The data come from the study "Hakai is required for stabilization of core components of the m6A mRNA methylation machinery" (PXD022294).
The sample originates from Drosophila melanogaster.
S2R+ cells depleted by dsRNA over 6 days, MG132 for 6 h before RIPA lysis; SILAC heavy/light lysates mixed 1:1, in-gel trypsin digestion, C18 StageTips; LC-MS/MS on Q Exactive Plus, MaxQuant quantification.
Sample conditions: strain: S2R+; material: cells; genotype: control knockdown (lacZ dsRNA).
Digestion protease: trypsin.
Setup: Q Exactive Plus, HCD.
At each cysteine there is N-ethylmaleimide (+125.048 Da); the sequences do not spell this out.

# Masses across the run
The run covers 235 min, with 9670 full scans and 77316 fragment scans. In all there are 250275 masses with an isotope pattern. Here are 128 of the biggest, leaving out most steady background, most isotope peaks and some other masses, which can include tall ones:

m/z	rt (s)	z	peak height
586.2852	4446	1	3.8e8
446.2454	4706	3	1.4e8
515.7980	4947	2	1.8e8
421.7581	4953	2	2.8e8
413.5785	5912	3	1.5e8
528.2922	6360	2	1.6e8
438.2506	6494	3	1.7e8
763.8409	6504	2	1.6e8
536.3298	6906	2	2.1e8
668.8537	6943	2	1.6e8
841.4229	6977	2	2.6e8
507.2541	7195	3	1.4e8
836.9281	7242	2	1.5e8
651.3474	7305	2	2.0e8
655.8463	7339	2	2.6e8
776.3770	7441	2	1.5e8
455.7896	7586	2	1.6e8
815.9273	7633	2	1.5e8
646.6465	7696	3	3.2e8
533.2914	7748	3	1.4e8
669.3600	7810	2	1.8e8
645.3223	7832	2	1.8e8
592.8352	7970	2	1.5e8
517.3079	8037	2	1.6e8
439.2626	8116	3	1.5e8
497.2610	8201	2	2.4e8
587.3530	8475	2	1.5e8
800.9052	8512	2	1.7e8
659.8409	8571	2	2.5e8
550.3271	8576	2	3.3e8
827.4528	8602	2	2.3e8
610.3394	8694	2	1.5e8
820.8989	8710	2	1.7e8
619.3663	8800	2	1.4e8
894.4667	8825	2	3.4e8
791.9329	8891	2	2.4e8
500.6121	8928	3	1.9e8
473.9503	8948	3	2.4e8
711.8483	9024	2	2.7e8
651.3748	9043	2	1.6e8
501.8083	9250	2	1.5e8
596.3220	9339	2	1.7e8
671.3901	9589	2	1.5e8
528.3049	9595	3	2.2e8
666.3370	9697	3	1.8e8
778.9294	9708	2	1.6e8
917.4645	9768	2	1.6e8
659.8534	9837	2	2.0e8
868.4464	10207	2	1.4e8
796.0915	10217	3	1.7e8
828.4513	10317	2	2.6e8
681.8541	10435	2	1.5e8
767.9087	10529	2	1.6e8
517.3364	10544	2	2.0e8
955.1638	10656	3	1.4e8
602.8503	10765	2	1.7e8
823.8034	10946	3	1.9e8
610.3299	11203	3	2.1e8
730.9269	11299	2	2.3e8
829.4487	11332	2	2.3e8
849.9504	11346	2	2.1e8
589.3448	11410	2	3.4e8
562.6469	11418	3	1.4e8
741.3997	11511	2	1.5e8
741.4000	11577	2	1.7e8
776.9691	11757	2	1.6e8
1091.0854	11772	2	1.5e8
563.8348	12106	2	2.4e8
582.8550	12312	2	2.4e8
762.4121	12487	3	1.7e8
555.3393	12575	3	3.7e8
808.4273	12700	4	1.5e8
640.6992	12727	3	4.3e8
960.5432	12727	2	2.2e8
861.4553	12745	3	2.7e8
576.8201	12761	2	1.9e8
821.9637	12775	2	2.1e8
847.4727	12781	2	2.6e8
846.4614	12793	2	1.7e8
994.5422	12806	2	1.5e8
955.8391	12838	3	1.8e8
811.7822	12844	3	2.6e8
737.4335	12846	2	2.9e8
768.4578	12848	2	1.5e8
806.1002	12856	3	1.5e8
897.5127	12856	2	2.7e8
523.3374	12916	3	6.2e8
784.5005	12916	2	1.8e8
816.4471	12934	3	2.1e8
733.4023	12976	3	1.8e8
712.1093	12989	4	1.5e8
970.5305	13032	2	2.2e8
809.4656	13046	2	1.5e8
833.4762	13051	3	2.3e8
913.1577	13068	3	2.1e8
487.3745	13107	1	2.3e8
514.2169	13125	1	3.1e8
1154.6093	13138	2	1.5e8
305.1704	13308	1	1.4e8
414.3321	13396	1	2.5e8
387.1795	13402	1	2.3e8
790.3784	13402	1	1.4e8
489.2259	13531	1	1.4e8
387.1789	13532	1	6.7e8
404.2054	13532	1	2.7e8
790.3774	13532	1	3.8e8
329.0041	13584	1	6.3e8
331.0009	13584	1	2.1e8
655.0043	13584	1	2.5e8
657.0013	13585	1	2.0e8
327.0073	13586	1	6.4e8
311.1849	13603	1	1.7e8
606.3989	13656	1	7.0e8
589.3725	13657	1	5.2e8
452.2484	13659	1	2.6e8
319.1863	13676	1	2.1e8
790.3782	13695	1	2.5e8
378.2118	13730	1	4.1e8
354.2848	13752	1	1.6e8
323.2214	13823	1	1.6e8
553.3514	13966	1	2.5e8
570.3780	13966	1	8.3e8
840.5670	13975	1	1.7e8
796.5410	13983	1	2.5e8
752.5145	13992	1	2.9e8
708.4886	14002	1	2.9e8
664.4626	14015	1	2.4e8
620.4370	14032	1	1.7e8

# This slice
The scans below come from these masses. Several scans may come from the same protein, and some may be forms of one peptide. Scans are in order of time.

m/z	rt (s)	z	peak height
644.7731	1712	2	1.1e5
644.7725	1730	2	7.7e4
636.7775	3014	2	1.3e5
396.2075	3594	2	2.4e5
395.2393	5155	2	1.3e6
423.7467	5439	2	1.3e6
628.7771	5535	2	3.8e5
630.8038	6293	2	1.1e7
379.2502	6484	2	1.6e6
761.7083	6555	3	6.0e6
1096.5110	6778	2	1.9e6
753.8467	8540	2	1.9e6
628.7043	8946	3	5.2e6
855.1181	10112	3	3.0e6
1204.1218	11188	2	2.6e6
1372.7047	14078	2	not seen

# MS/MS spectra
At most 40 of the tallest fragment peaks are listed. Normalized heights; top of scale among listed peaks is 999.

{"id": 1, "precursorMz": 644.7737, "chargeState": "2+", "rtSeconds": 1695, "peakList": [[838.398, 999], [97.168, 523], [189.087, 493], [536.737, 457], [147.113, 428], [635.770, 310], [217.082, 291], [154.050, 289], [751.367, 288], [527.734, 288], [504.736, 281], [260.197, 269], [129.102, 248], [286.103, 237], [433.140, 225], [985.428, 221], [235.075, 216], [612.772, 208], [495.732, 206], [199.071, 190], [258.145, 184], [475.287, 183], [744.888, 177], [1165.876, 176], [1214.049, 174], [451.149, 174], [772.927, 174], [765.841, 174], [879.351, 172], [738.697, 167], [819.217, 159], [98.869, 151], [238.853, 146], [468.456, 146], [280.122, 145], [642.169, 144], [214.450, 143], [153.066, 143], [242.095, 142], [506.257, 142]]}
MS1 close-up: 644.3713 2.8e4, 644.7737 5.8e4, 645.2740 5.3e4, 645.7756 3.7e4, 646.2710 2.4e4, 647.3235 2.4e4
Best candidate: DTSM(ox)SEM(ox)SQLK
Reliability: 0.99
Alternatives: -
Protein: Dynamin associated protein 160, isoform B (Dap160, Q8INU2)
Marked peaks: y(7) at 838.398, a(2) at 189.087, y(9)²⁺ at 536.737, y(1) at 147.113, prec-H2O²⁺ at 635.770, b(2) at 217.082, y(6) at 751.367, y(9)-H2O²⁺ at 527.734, y(9)-CH4SO²⁺ at 504.736, y(2) at 260.197, y(1)-H2O at 129.102, b(3)-H2O at 286.103, b(4)-H2O at 433.140, y(8) at 985.428, SM(ox) internal at 235.075, prec-CH4SO²⁺ at 612.772, b(2)-H2O at 199.071, y(4) at 475.287, b(4) at 451.149

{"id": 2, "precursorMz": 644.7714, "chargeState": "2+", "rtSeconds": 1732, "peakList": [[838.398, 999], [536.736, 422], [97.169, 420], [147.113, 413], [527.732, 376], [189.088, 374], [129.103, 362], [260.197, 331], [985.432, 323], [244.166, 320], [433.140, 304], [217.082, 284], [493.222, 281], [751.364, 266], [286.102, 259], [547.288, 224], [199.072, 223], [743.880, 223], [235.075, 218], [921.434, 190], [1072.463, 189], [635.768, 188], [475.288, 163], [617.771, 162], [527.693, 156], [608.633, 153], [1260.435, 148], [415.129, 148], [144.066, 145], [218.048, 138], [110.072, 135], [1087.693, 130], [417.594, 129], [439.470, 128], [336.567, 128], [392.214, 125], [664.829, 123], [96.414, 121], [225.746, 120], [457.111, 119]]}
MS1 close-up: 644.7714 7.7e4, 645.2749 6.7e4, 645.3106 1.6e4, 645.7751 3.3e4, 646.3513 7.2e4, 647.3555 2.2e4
Same precursor as scan 1. Recurring here: scan 1's b(2), y(1), y(2), y(4), y(6), y(7), y(8) and y(9)²⁺.
Best candidate: DTSM(ox)SEM(ox)SQLK
Reliability: 0.99
Alternatives: -
Protein: Dynamin associated protein 160, isoform B (Dap160, Q8INU2)
Marked peaks: y(7) at 838.398, y(9)²⁺ at 536.736, y(1) at 147.113, y(9)-H2O²⁺ at 527.732, a(2) at 189.088, y(1)-H2O at 129.103, y(2) at 260.197, y(8) at 985.432, b(4)-H2O at 433.140, b(2) at 217.082, y(8)²⁺ at 493.222, y(6) at 751.364, b(3)-H2O at 286.102, b(2)-H2O at 199.072, SM(ox) internal at 235.075, y(8)-CH4SO at 921.434, y(9) at 1072.463, prec-H2O²⁺ at 635.768, y(4) at 475.288

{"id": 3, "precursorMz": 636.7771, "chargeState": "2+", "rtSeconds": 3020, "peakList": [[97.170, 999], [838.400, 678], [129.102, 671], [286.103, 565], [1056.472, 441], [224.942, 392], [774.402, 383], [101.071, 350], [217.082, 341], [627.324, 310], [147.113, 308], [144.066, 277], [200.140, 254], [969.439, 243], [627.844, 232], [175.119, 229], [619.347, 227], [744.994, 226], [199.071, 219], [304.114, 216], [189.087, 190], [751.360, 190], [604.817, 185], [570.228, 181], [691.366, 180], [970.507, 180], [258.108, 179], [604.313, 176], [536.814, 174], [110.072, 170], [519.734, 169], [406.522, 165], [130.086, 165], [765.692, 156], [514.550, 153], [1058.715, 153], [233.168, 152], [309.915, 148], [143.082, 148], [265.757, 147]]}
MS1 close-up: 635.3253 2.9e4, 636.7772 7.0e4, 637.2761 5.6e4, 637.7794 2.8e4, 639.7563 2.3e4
Relative to scan 2, this peptide measures about 15.99 Da lighter. The peaks in common include scan 2's b(2), y(1), y(6) and y(7). Shifted by that mass: scan 2's y(8) to 969.439, y(9) to 1056.472.
Best candidate: DTSMSEM(ox)SQLK
Reliability: 0.99
Alternatives: -
Protein: Dynamin associated protein 160, isoform B (Dap160, Q8INU2)
Marked peaks: y(7) at 838.400, y(1)-H2O at 129.102, b(3)-H2O at 286.103, y(9) at 1056.472, y(7)-CH4SO at 774.402, Imm-Q at 101.071, b(2) at 217.082, y(1) at 147.113, y(8) at 969.439, b(2)-H2O at 199.071, b(3) at 304.114, a(2) at 189.087, y(6) at 751.360, y(5)-H2O at 604.313, y(9)-H2O²⁺ at 519.734, y(1)-NH3 at 130.086

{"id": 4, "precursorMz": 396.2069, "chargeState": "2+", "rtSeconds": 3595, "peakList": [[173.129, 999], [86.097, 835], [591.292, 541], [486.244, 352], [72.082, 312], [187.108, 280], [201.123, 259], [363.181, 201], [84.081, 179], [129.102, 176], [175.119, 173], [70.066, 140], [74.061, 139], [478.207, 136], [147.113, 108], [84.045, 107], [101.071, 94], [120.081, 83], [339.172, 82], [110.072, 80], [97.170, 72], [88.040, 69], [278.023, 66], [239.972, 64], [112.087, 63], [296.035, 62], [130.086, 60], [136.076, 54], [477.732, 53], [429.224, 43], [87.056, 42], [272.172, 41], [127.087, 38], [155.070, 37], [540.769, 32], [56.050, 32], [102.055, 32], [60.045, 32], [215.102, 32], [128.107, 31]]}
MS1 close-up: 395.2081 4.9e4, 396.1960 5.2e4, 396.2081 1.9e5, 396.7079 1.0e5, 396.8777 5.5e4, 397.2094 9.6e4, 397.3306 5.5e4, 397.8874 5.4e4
Best candidate: TVIDGMR
Reliability: 0.70
Alternatives: something else [0.30]
Protein: Dynamin associated protein 160, isoform B (Dap160, Q8INU2), if the peptide is right
Marked peaks: a(2) at 173.129, Imm-L/I at 86.097, y(5) at 591.292, Imm-V at 72.082, b(2) at 201.123, y(3) at 363.181, y(1) at 175.119, a(1) at 74.061, y(4) at 478.207, Imm-D at 88.040, Imm-R-NH3 at 112.087

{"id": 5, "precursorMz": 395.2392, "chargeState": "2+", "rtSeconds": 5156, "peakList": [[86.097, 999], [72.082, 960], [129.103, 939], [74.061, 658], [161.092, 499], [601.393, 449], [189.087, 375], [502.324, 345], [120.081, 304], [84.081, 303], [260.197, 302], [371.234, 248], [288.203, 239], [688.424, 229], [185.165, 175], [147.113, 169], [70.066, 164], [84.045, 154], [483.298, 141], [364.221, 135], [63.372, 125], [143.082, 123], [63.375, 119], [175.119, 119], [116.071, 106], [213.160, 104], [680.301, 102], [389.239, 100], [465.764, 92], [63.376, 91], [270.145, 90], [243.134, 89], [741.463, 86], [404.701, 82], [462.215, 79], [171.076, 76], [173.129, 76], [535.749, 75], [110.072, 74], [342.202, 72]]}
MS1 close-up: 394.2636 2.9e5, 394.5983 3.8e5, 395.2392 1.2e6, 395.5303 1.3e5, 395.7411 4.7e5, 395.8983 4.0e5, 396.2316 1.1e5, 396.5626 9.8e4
Best candidate: TSVLELK
Reliability: 0.99
Alternatives: -
Protein: Dynamin associated protein 160, isoform B (Dap160, Q8INU2)
Marked peaks: Imm-L/I at 86.097, Imm-V at 72.082, y(1)-H2O at 129.103, a(1) at 74.061, a(2) at 161.092, y(5) at 601.393, b(2) at 189.087, y(4) at 502.324, Imm-K-NH3 at 84.081, y(2) at 260.197, y(6) at 688.424, VL-CO internal at 185.165, y(1) at 147.113, Imm-E-H2O at 84.045, VL internal at 213.160, y(3) at 389.239, b(3)-H2O at 270.145, LE internal at 243.134, b(2)-H2O at 171.076, VLE internal at 342.202

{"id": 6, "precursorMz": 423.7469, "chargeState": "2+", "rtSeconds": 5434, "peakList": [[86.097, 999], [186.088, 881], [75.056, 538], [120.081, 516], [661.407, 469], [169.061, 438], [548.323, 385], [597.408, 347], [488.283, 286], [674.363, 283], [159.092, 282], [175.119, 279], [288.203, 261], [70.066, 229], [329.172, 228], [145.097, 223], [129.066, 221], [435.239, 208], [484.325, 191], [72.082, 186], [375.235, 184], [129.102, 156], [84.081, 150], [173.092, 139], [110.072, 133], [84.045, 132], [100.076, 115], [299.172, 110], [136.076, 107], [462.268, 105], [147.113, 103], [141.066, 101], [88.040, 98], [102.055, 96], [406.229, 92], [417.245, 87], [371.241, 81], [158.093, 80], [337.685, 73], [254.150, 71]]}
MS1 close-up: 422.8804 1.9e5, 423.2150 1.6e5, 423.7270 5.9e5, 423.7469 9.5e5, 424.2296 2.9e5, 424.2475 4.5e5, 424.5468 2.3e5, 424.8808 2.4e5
Best candidate: GQLIM(ox)IR
Reliability: 0.99
Alternatives: -
Protein: Dynamin associated protein 160, isoform B (Dap160, Q8INU2)
Marked peaks: Imm-L/I at 86.097, b(2) at 186.088, y(5) at 661.407, b(2)-NH3 at 169.061, y(4) at 548.323, y(5)-CH4SO at 597.408, y(1) at 175.119, y(2) at 288.203, y(3) at 435.239, y(4)-CH4SO at 484.325, Imm-Q-NH3 at 84.045, b(3) at 299.172, y(3)-CH4SO at 371.241, a(2) at 158.093

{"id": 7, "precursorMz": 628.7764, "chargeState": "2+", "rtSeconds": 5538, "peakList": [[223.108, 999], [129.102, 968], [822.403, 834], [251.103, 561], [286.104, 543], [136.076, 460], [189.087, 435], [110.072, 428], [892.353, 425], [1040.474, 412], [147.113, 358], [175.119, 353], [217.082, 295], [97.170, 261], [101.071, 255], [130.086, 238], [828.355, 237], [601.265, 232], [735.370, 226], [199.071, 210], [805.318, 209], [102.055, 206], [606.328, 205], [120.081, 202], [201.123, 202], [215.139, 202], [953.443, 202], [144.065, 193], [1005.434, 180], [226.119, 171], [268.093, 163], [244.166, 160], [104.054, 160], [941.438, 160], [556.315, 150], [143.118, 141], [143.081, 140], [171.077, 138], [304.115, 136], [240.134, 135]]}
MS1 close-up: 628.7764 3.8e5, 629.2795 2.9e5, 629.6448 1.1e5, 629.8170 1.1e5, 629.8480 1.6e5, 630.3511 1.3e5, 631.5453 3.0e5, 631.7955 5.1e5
Relative to scan 3, this peptide measures about 16.00 Da lighter. The peaks in common include that scan's b(2), b(3) and y(1). Shifted by that mass: that scan's y(6) to 735.370, y(7) to 822.403, y(8) to 953.443, y(9) to 1040.474.
Best candidate: DTSMSEMSQLK
Reliability: 0.99
Alternatives: -
Protein: Dynamin associated protein 160, isoform B (Dap160, Q8INU2)
Marked peaks: y(1)-H2O at 129.102, y(7) at 822.403, b(3)-H2O at 286.104, a(2) at 189.087, y(9) at 1040.474, y(1) at 147.113, b(2) at 217.082, Imm-Q at 101.071, y(1)-NH3 at 130.086, y(6) at 735.370, b(2)-H2O at 199.071, Imm-E at 102.055, y(5) at 606.328, y(8) at 953.443, Imm-M at 104.054, b(3) at 304.115

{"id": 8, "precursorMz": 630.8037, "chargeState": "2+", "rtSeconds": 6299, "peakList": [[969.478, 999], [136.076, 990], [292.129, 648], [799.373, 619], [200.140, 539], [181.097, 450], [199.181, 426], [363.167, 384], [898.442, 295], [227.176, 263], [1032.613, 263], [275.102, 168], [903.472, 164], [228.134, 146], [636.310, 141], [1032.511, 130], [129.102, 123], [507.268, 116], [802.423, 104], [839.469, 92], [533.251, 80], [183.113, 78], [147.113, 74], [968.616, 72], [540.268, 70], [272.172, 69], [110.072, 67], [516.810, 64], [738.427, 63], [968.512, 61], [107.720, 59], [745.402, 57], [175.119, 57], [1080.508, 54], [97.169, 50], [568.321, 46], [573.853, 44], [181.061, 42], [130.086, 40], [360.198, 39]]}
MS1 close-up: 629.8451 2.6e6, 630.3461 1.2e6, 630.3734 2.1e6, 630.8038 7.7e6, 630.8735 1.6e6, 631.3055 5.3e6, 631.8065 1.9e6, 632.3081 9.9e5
Best candidate: YQAVYEFNAR
Reliability: 0.99
Alternatives: -
Protein: Dynamin associated protein 160, isoform B (Dap160, Q8INU2)
Marked peaks: y(8) at 969.478, Imm-Y at 136.076, b(2) at 292.129, y(6) at 799.373, b(3) at 363.167, y(7) at 898.442, b(2)-NH3 at 275.102, y(5) at 636.310, y(4) at 507.268, y(9)-H2O²⁺ at 540.268, y(1) at 175.119, y(9)-NH3 at 1080.508, y(3) at 360.198
Likely co-fragmented peptide: LLETGLVNM(ox)PR/2 at m/z 629.84, with b(2) at 227.176, y(2) at 272.172, y(4) at 533.251, y(6) at 745.402, y(7) at 802.423, y(8) at 903.472, y(9) at 1032.511

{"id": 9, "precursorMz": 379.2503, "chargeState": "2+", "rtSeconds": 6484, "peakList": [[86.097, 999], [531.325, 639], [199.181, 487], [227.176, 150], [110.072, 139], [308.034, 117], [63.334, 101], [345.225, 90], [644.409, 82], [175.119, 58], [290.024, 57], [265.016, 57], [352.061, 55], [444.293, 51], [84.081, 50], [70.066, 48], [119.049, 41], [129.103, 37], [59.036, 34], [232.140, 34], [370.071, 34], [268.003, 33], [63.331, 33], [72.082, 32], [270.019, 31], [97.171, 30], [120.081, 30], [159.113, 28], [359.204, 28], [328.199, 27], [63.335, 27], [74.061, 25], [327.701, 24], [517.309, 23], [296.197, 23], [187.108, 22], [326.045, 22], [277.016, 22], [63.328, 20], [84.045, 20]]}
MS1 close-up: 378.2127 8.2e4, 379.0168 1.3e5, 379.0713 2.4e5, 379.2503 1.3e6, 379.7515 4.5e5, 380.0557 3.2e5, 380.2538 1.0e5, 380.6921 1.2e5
Best candidate: LLSVLGR
Reliability: 0.50
Alternatives: IISVLGR [0.50]
Mass alone cannot separate the I and L versions.
Protein: Dynamin associated protein 160, isoform B (Dap160, Q8INU2)
Marked peaks (best match): Imm-L/I at 86.097, y(5) at 531.325, a(2) at 199.181, b(2) at 227.176, y(3) at 345.225, y(6) at 644.409, y(1) at 175.119, y(4) at 444.293, y(2) at 232.140, Imm-V at 72.082, SV-CO internal at 159.113, y(3)-NH3 at 328.199, b(3)-H2O at 296.197, SV internal at 187.108

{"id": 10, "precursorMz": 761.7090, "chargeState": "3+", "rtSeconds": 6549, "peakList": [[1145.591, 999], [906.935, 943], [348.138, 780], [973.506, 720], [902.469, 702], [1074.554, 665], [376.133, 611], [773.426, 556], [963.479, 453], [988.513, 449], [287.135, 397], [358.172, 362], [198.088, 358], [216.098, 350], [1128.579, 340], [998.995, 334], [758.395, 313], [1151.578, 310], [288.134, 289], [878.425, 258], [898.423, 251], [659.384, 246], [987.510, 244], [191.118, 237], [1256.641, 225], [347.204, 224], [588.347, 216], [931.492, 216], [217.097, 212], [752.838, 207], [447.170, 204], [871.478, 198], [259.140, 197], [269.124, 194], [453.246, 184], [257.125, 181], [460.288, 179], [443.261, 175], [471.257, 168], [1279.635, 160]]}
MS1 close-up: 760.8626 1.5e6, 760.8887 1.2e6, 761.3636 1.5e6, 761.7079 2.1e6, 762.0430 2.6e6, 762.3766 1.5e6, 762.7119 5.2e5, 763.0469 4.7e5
Best candidate: ASGAALGGENAQQEQLNAAFAHK
Reliability: 0.90
Alternatives: -
Protein: Dynamin associated protein 160, isoform B (Dap160, Q8INU2)
Marked peaks: y(17)²⁺ at 906.935, y(18)²⁺ at 963.479, b(4) at 287.135, b(5) at 358.172, b(3)-H2O at 198.088, b(3) at 216.098, y(10) at 1128.579, y(19)²⁺ at 998.995, y(7) at 758.395, y(16)²⁺ at 878.425, y(17)-NH3²⁺ at 898.423, y(11) at 1256.641, y(8) at 871.478, a(4) at 259.140, b(4)-H2O at 269.124, b(6)-H2O at 453.246, NAA internal at 257.125, a(6) at 443.261, b(6) at 471.257

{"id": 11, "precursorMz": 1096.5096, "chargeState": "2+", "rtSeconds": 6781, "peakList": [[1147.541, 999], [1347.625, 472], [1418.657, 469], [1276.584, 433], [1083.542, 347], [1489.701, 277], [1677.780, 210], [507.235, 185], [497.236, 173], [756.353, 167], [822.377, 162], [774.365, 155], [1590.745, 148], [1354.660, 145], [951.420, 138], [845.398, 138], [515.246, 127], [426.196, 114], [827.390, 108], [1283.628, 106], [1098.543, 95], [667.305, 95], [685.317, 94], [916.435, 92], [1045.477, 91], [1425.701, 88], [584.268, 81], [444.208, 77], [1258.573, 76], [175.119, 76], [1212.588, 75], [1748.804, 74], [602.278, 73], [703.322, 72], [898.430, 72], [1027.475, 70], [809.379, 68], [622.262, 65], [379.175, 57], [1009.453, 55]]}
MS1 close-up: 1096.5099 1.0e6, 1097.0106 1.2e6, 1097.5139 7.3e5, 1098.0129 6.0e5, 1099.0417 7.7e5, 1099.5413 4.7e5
Best candidate: ADVGTASTAAAEPVESLDQGM(ox)R
Reliability: 0.99
Alternatives: -
Protein: Dynamin associated protein 160, isoform B (Dap160, Q8INU2)
Marked peaks: y(10) at 1147.541, y(12) at 1347.625, y(13) at 1418.657, y(11) at 1276.584, y(10)-CH4SO at 1083.542, y(14) at 1489.701, y(16) at 1677.780, y(4) at 507.235, b(6)-H2O at 497.236, b(9)-H2O at 756.353, y(7) at 822.377, b(9) at 774.365, y(15) at 1590.745, y(13)-CH4SO at 1354.660, y(8) at 951.420, b(10) at 845.398, b(6) at 515.246, b(5)-H2O at 426.196, b(10)-H2O at 827.390, y(12)-CH4SO at 1283.628, b(8)-H2O at 685.317, b(11) at 916.435, b(12) at 1045.477, y(14)-CH4SO at 1425.701, b(7)-H2O at 584.268, b(5) at 444.208, y(11)-H2O at 1258.573, y(1) at 175.119, y(11)-CH4SO at 1212.588, y(17) at 1748.804, b(7) at 602.278, b(8) at 703.322, b(11)-H2O at 898.430, b(12)-H2O at 1027.475, y(5) at 622.262, y(3) at 379.175

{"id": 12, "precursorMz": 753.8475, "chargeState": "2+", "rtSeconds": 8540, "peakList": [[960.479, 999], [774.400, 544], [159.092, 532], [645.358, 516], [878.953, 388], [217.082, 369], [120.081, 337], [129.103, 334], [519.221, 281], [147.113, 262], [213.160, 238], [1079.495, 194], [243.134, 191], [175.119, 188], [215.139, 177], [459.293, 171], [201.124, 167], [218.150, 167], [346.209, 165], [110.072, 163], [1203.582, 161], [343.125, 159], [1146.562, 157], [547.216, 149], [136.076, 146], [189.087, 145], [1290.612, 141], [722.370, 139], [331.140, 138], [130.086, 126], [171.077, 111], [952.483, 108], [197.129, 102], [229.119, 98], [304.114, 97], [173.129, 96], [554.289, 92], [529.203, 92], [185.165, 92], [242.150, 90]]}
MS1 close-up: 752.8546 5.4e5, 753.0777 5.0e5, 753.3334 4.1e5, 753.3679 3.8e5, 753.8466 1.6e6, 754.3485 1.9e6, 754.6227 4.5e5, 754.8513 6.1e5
Best candidate: TDSGWWEGELQAK
Reliability: 0.99
Alternatives: -
Protein: Dynamin associated protein 160, isoform B (Dap160, Q8INU2)
Marked peaks: y(8) at 960.479, y(7) at 774.400, Imm-W at 159.092, y(6) at 645.358, b(2) at 217.082, y(1)-H2O at 129.103, a(5) at 519.221, y(1) at 147.113, EL internal at 243.134, EL-CO internal at 215.139, y(4) at 459.293, y(2)-NH3 at 201.124, y(2) at 218.150, y(3) at 346.209, y(10) at 1203.582, b(4)-H2O at 343.125, y(9) at 1146.562, b(5) at 547.216, a(2) at 189.087, y(11) at 1290.612, SGW internal at 331.140, y(1)-NH3 at 130.086, b(3) at 304.114, b(5)-H2O at 529.203, LQ internal at 242.150

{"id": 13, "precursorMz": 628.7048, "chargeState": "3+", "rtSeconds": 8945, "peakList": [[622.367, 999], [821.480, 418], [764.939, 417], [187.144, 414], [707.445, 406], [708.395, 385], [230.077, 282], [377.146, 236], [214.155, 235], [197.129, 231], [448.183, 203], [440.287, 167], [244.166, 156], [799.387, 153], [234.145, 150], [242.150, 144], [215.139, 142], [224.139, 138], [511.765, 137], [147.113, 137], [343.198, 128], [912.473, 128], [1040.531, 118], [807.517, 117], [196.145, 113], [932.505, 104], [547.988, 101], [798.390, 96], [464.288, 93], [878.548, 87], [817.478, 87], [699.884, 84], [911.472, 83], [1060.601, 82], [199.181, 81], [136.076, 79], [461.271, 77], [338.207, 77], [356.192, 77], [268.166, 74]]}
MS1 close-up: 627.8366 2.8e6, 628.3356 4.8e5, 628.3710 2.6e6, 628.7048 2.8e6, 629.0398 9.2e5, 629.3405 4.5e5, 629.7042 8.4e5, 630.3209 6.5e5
Best candidate: QLIINQIKDKVENISK as its M+1 isotope
Reliability: 0.99
Alternatives: -
Protein: Dynamin associated protein 160, isoform B (Dap160, Q8INU2)
Marked peaks: prec-H2O³⁺ at 622.367, y(14)²⁺ at 821.480, y(13)²⁺ at 764.939, y(12)²⁺ at 708.395, a(2) at 214.155, y(2) at 234.145, b(2) at 242.150, b(2)-H2O at 224.139, y(1) at 147.113, DKV internal at 343.198, y(8) at 932.505, y(14)³⁺ at 547.988, y(7) at 817.478, y(12)-NH3²⁺ at 699.884, y(9) at 1060.601, y(4) at 461.271, b(3)-NH3 at 338.207, INQ internal at 356.192

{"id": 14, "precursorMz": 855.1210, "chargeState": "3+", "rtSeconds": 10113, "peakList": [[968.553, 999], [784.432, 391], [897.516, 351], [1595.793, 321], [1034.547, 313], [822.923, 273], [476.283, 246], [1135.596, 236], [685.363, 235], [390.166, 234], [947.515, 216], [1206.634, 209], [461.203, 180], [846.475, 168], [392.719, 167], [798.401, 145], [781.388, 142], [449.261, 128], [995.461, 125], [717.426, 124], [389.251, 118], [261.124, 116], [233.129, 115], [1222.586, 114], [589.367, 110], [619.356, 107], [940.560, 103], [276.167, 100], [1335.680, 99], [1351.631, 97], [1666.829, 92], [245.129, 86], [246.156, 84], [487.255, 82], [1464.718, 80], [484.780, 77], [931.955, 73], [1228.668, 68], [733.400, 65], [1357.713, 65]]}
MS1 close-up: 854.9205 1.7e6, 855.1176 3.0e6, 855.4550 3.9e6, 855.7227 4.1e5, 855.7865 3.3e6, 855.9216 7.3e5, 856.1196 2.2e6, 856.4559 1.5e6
Best candidate: RSEIAQVIAPYEATSTEQLSLTR
Reliability: 0.99
Alternatives: -
Protein: Dynamin associated protein 160, isoform B (Dap160, Q8INU2)
Marked peaks: b(9) at 968.553, b(7) at 784.432, b(8) at 897.516, y(14) at 1595.793, y(9) at 1034.547, y(4) at 476.283, y(10) at 1135.596, b(6) at 685.363, PYE internal at 390.166, y(8) at 947.515, y(11) at 1206.634, APYE internal at 461.203, y(7) at 846.475, b(7)²⁺ at 392.719, y(14)²⁺ at 798.401, b(8)²⁺ at 449.261, y(6) at 717.426, y(3) at 389.251, PY internal at 261.124, PY-CO internal at 233.129, y(5) at 589.367, a(9) at 940.560, y(2) at 276.167, y(12) at 1335.680, y(15) at 1666.829, b(9)²⁺ at 484.780, b(11) at 1228.668, b(12) at 1357.713
Likely co-fragmented peptide: FPLENLDM(ox)NPYIAR/2 at m/z 854.92, with b(2) at 245.129, y(2) at 246.156, b(4) at 487.255, y(5) at 619.356, y(6) at 733.400, y(8) at 995.461, y(10) at 1222.586, y(11) at 1351.631, y(12) at 1464.718

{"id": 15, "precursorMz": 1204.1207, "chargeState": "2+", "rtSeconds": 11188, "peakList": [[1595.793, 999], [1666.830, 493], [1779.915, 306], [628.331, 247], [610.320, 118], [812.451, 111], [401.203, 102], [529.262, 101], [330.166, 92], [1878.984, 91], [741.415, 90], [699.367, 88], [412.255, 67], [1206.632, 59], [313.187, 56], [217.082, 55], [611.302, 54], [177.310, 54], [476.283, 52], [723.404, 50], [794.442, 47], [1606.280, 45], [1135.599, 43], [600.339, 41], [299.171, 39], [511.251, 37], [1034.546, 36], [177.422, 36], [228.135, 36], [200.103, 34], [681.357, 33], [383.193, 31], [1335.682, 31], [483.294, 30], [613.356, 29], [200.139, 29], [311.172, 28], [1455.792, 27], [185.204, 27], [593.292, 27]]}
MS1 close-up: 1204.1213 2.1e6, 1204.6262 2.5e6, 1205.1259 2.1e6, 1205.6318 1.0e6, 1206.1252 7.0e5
Relative to scan 14, this peptide measures about 156.11 Da lighter. The peaks in common include that scan's y(4), y(9), y(10), y(11), y(12), y(14) and y(15). Shifted by that mass: that scan's b(6) to 529.262 (b(5) here), b(7) to 628.331 (b(6) here), b(8) to 741.415 (b(7) here), b(9) to 812.451 (b(8) here).
Best candidate: SEIAQVIAPYEATSTEQLSLTR
Reliability: 0.99
Alternatives: -
Protein: Dynamin associated protein 160, isoform B (Dap160, Q8INU2)
Marked peaks: y(14) at 1595.793, y(15) at 1666.830, y(16) at 1779.915, b(6) at 628.331, b(6)-H2O at 610.320, b(8) at 812.451, b(4) at 401.203, b(5) at 529.262, b(3) at 330.166, y(17) at 1878.984, b(7) at 741.415, IAQV internal at 412.255, y(11) at 1206.632, IAQ internal at 313.187, b(2) at 217.082, b(6)-NH3 at 611.302, y(4) at 476.283, b(7)-H2O at 723.404, b(8)-H2O at 794.442, y(10) at 1135.599, a(6) at 600.339, AQV internal at 299.171, b(5)-H2O at 511.251, y(9) at 1034.546, QV internal at 228.135, AQ internal at 200.103, b(4)-H2O at 383.193, y(12) at 1335.682, QV-CO internal at 200.139

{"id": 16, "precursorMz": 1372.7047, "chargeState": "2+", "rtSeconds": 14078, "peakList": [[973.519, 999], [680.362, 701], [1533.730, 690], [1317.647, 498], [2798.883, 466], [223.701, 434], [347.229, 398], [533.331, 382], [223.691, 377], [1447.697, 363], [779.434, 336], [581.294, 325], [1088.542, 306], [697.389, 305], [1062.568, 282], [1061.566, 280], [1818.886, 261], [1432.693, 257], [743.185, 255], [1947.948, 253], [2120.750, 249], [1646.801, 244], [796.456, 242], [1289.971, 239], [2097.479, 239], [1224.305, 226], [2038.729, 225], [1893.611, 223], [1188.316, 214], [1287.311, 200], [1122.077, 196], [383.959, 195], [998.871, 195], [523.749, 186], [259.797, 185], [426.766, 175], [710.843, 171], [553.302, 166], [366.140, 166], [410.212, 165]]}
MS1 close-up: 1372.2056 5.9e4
Best candidate: no peptide assigned

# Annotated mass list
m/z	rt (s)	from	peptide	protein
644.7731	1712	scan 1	DTSM(ox)SEM(ox)SQLK	Dap160
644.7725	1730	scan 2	DTSM(ox)SEM(ox)SQLK	Dap160
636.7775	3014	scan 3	DTSMSEM(ox)SQLK	Dap160
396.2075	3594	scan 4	TVIDGMR (uncertain)	Dap160, if the peptide is right
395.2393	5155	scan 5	TSVLELK	Dap160
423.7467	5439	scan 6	GQLIM(ox)IR	Dap160
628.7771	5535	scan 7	DTSMSEMSQLK	Dap160
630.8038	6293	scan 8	YQAVYEFNAR	Dap160
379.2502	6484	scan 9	LLSVLGR (I or L uncertain)	Dap160
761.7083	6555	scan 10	ASGAALGGENAQQEQLNAAFAHK	Dap160
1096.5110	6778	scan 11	ADVGTASTAAAEPVESLDQGM(ox)R	Dap160
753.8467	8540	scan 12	TDSGWWEGELQAK	Dap160
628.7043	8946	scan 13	QLIINQIKDKVENISK as its M+1 isotope	Dap160
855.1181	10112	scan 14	RSEIAQVIAPYEATSTEQLSLTR	Dap160
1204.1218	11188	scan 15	SEIAQVIAPYEATSTEQLSLTR	Dap160
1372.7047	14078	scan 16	not assigned	-

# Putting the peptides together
- Scans 1, 2, 3, 5, 6, 7, 8, 9, 10, 11, 12, 13, 14 and 15: 11 peptides of Dynamin associated protein 160, isoform B (Dap160, Q8INU2). These scans cover residues 497-507, 533-571, 613-619, 679-688, 835-856, 859-888, 891-903 and 968-974 of its 1014 residues. Scan 4 may belong here too.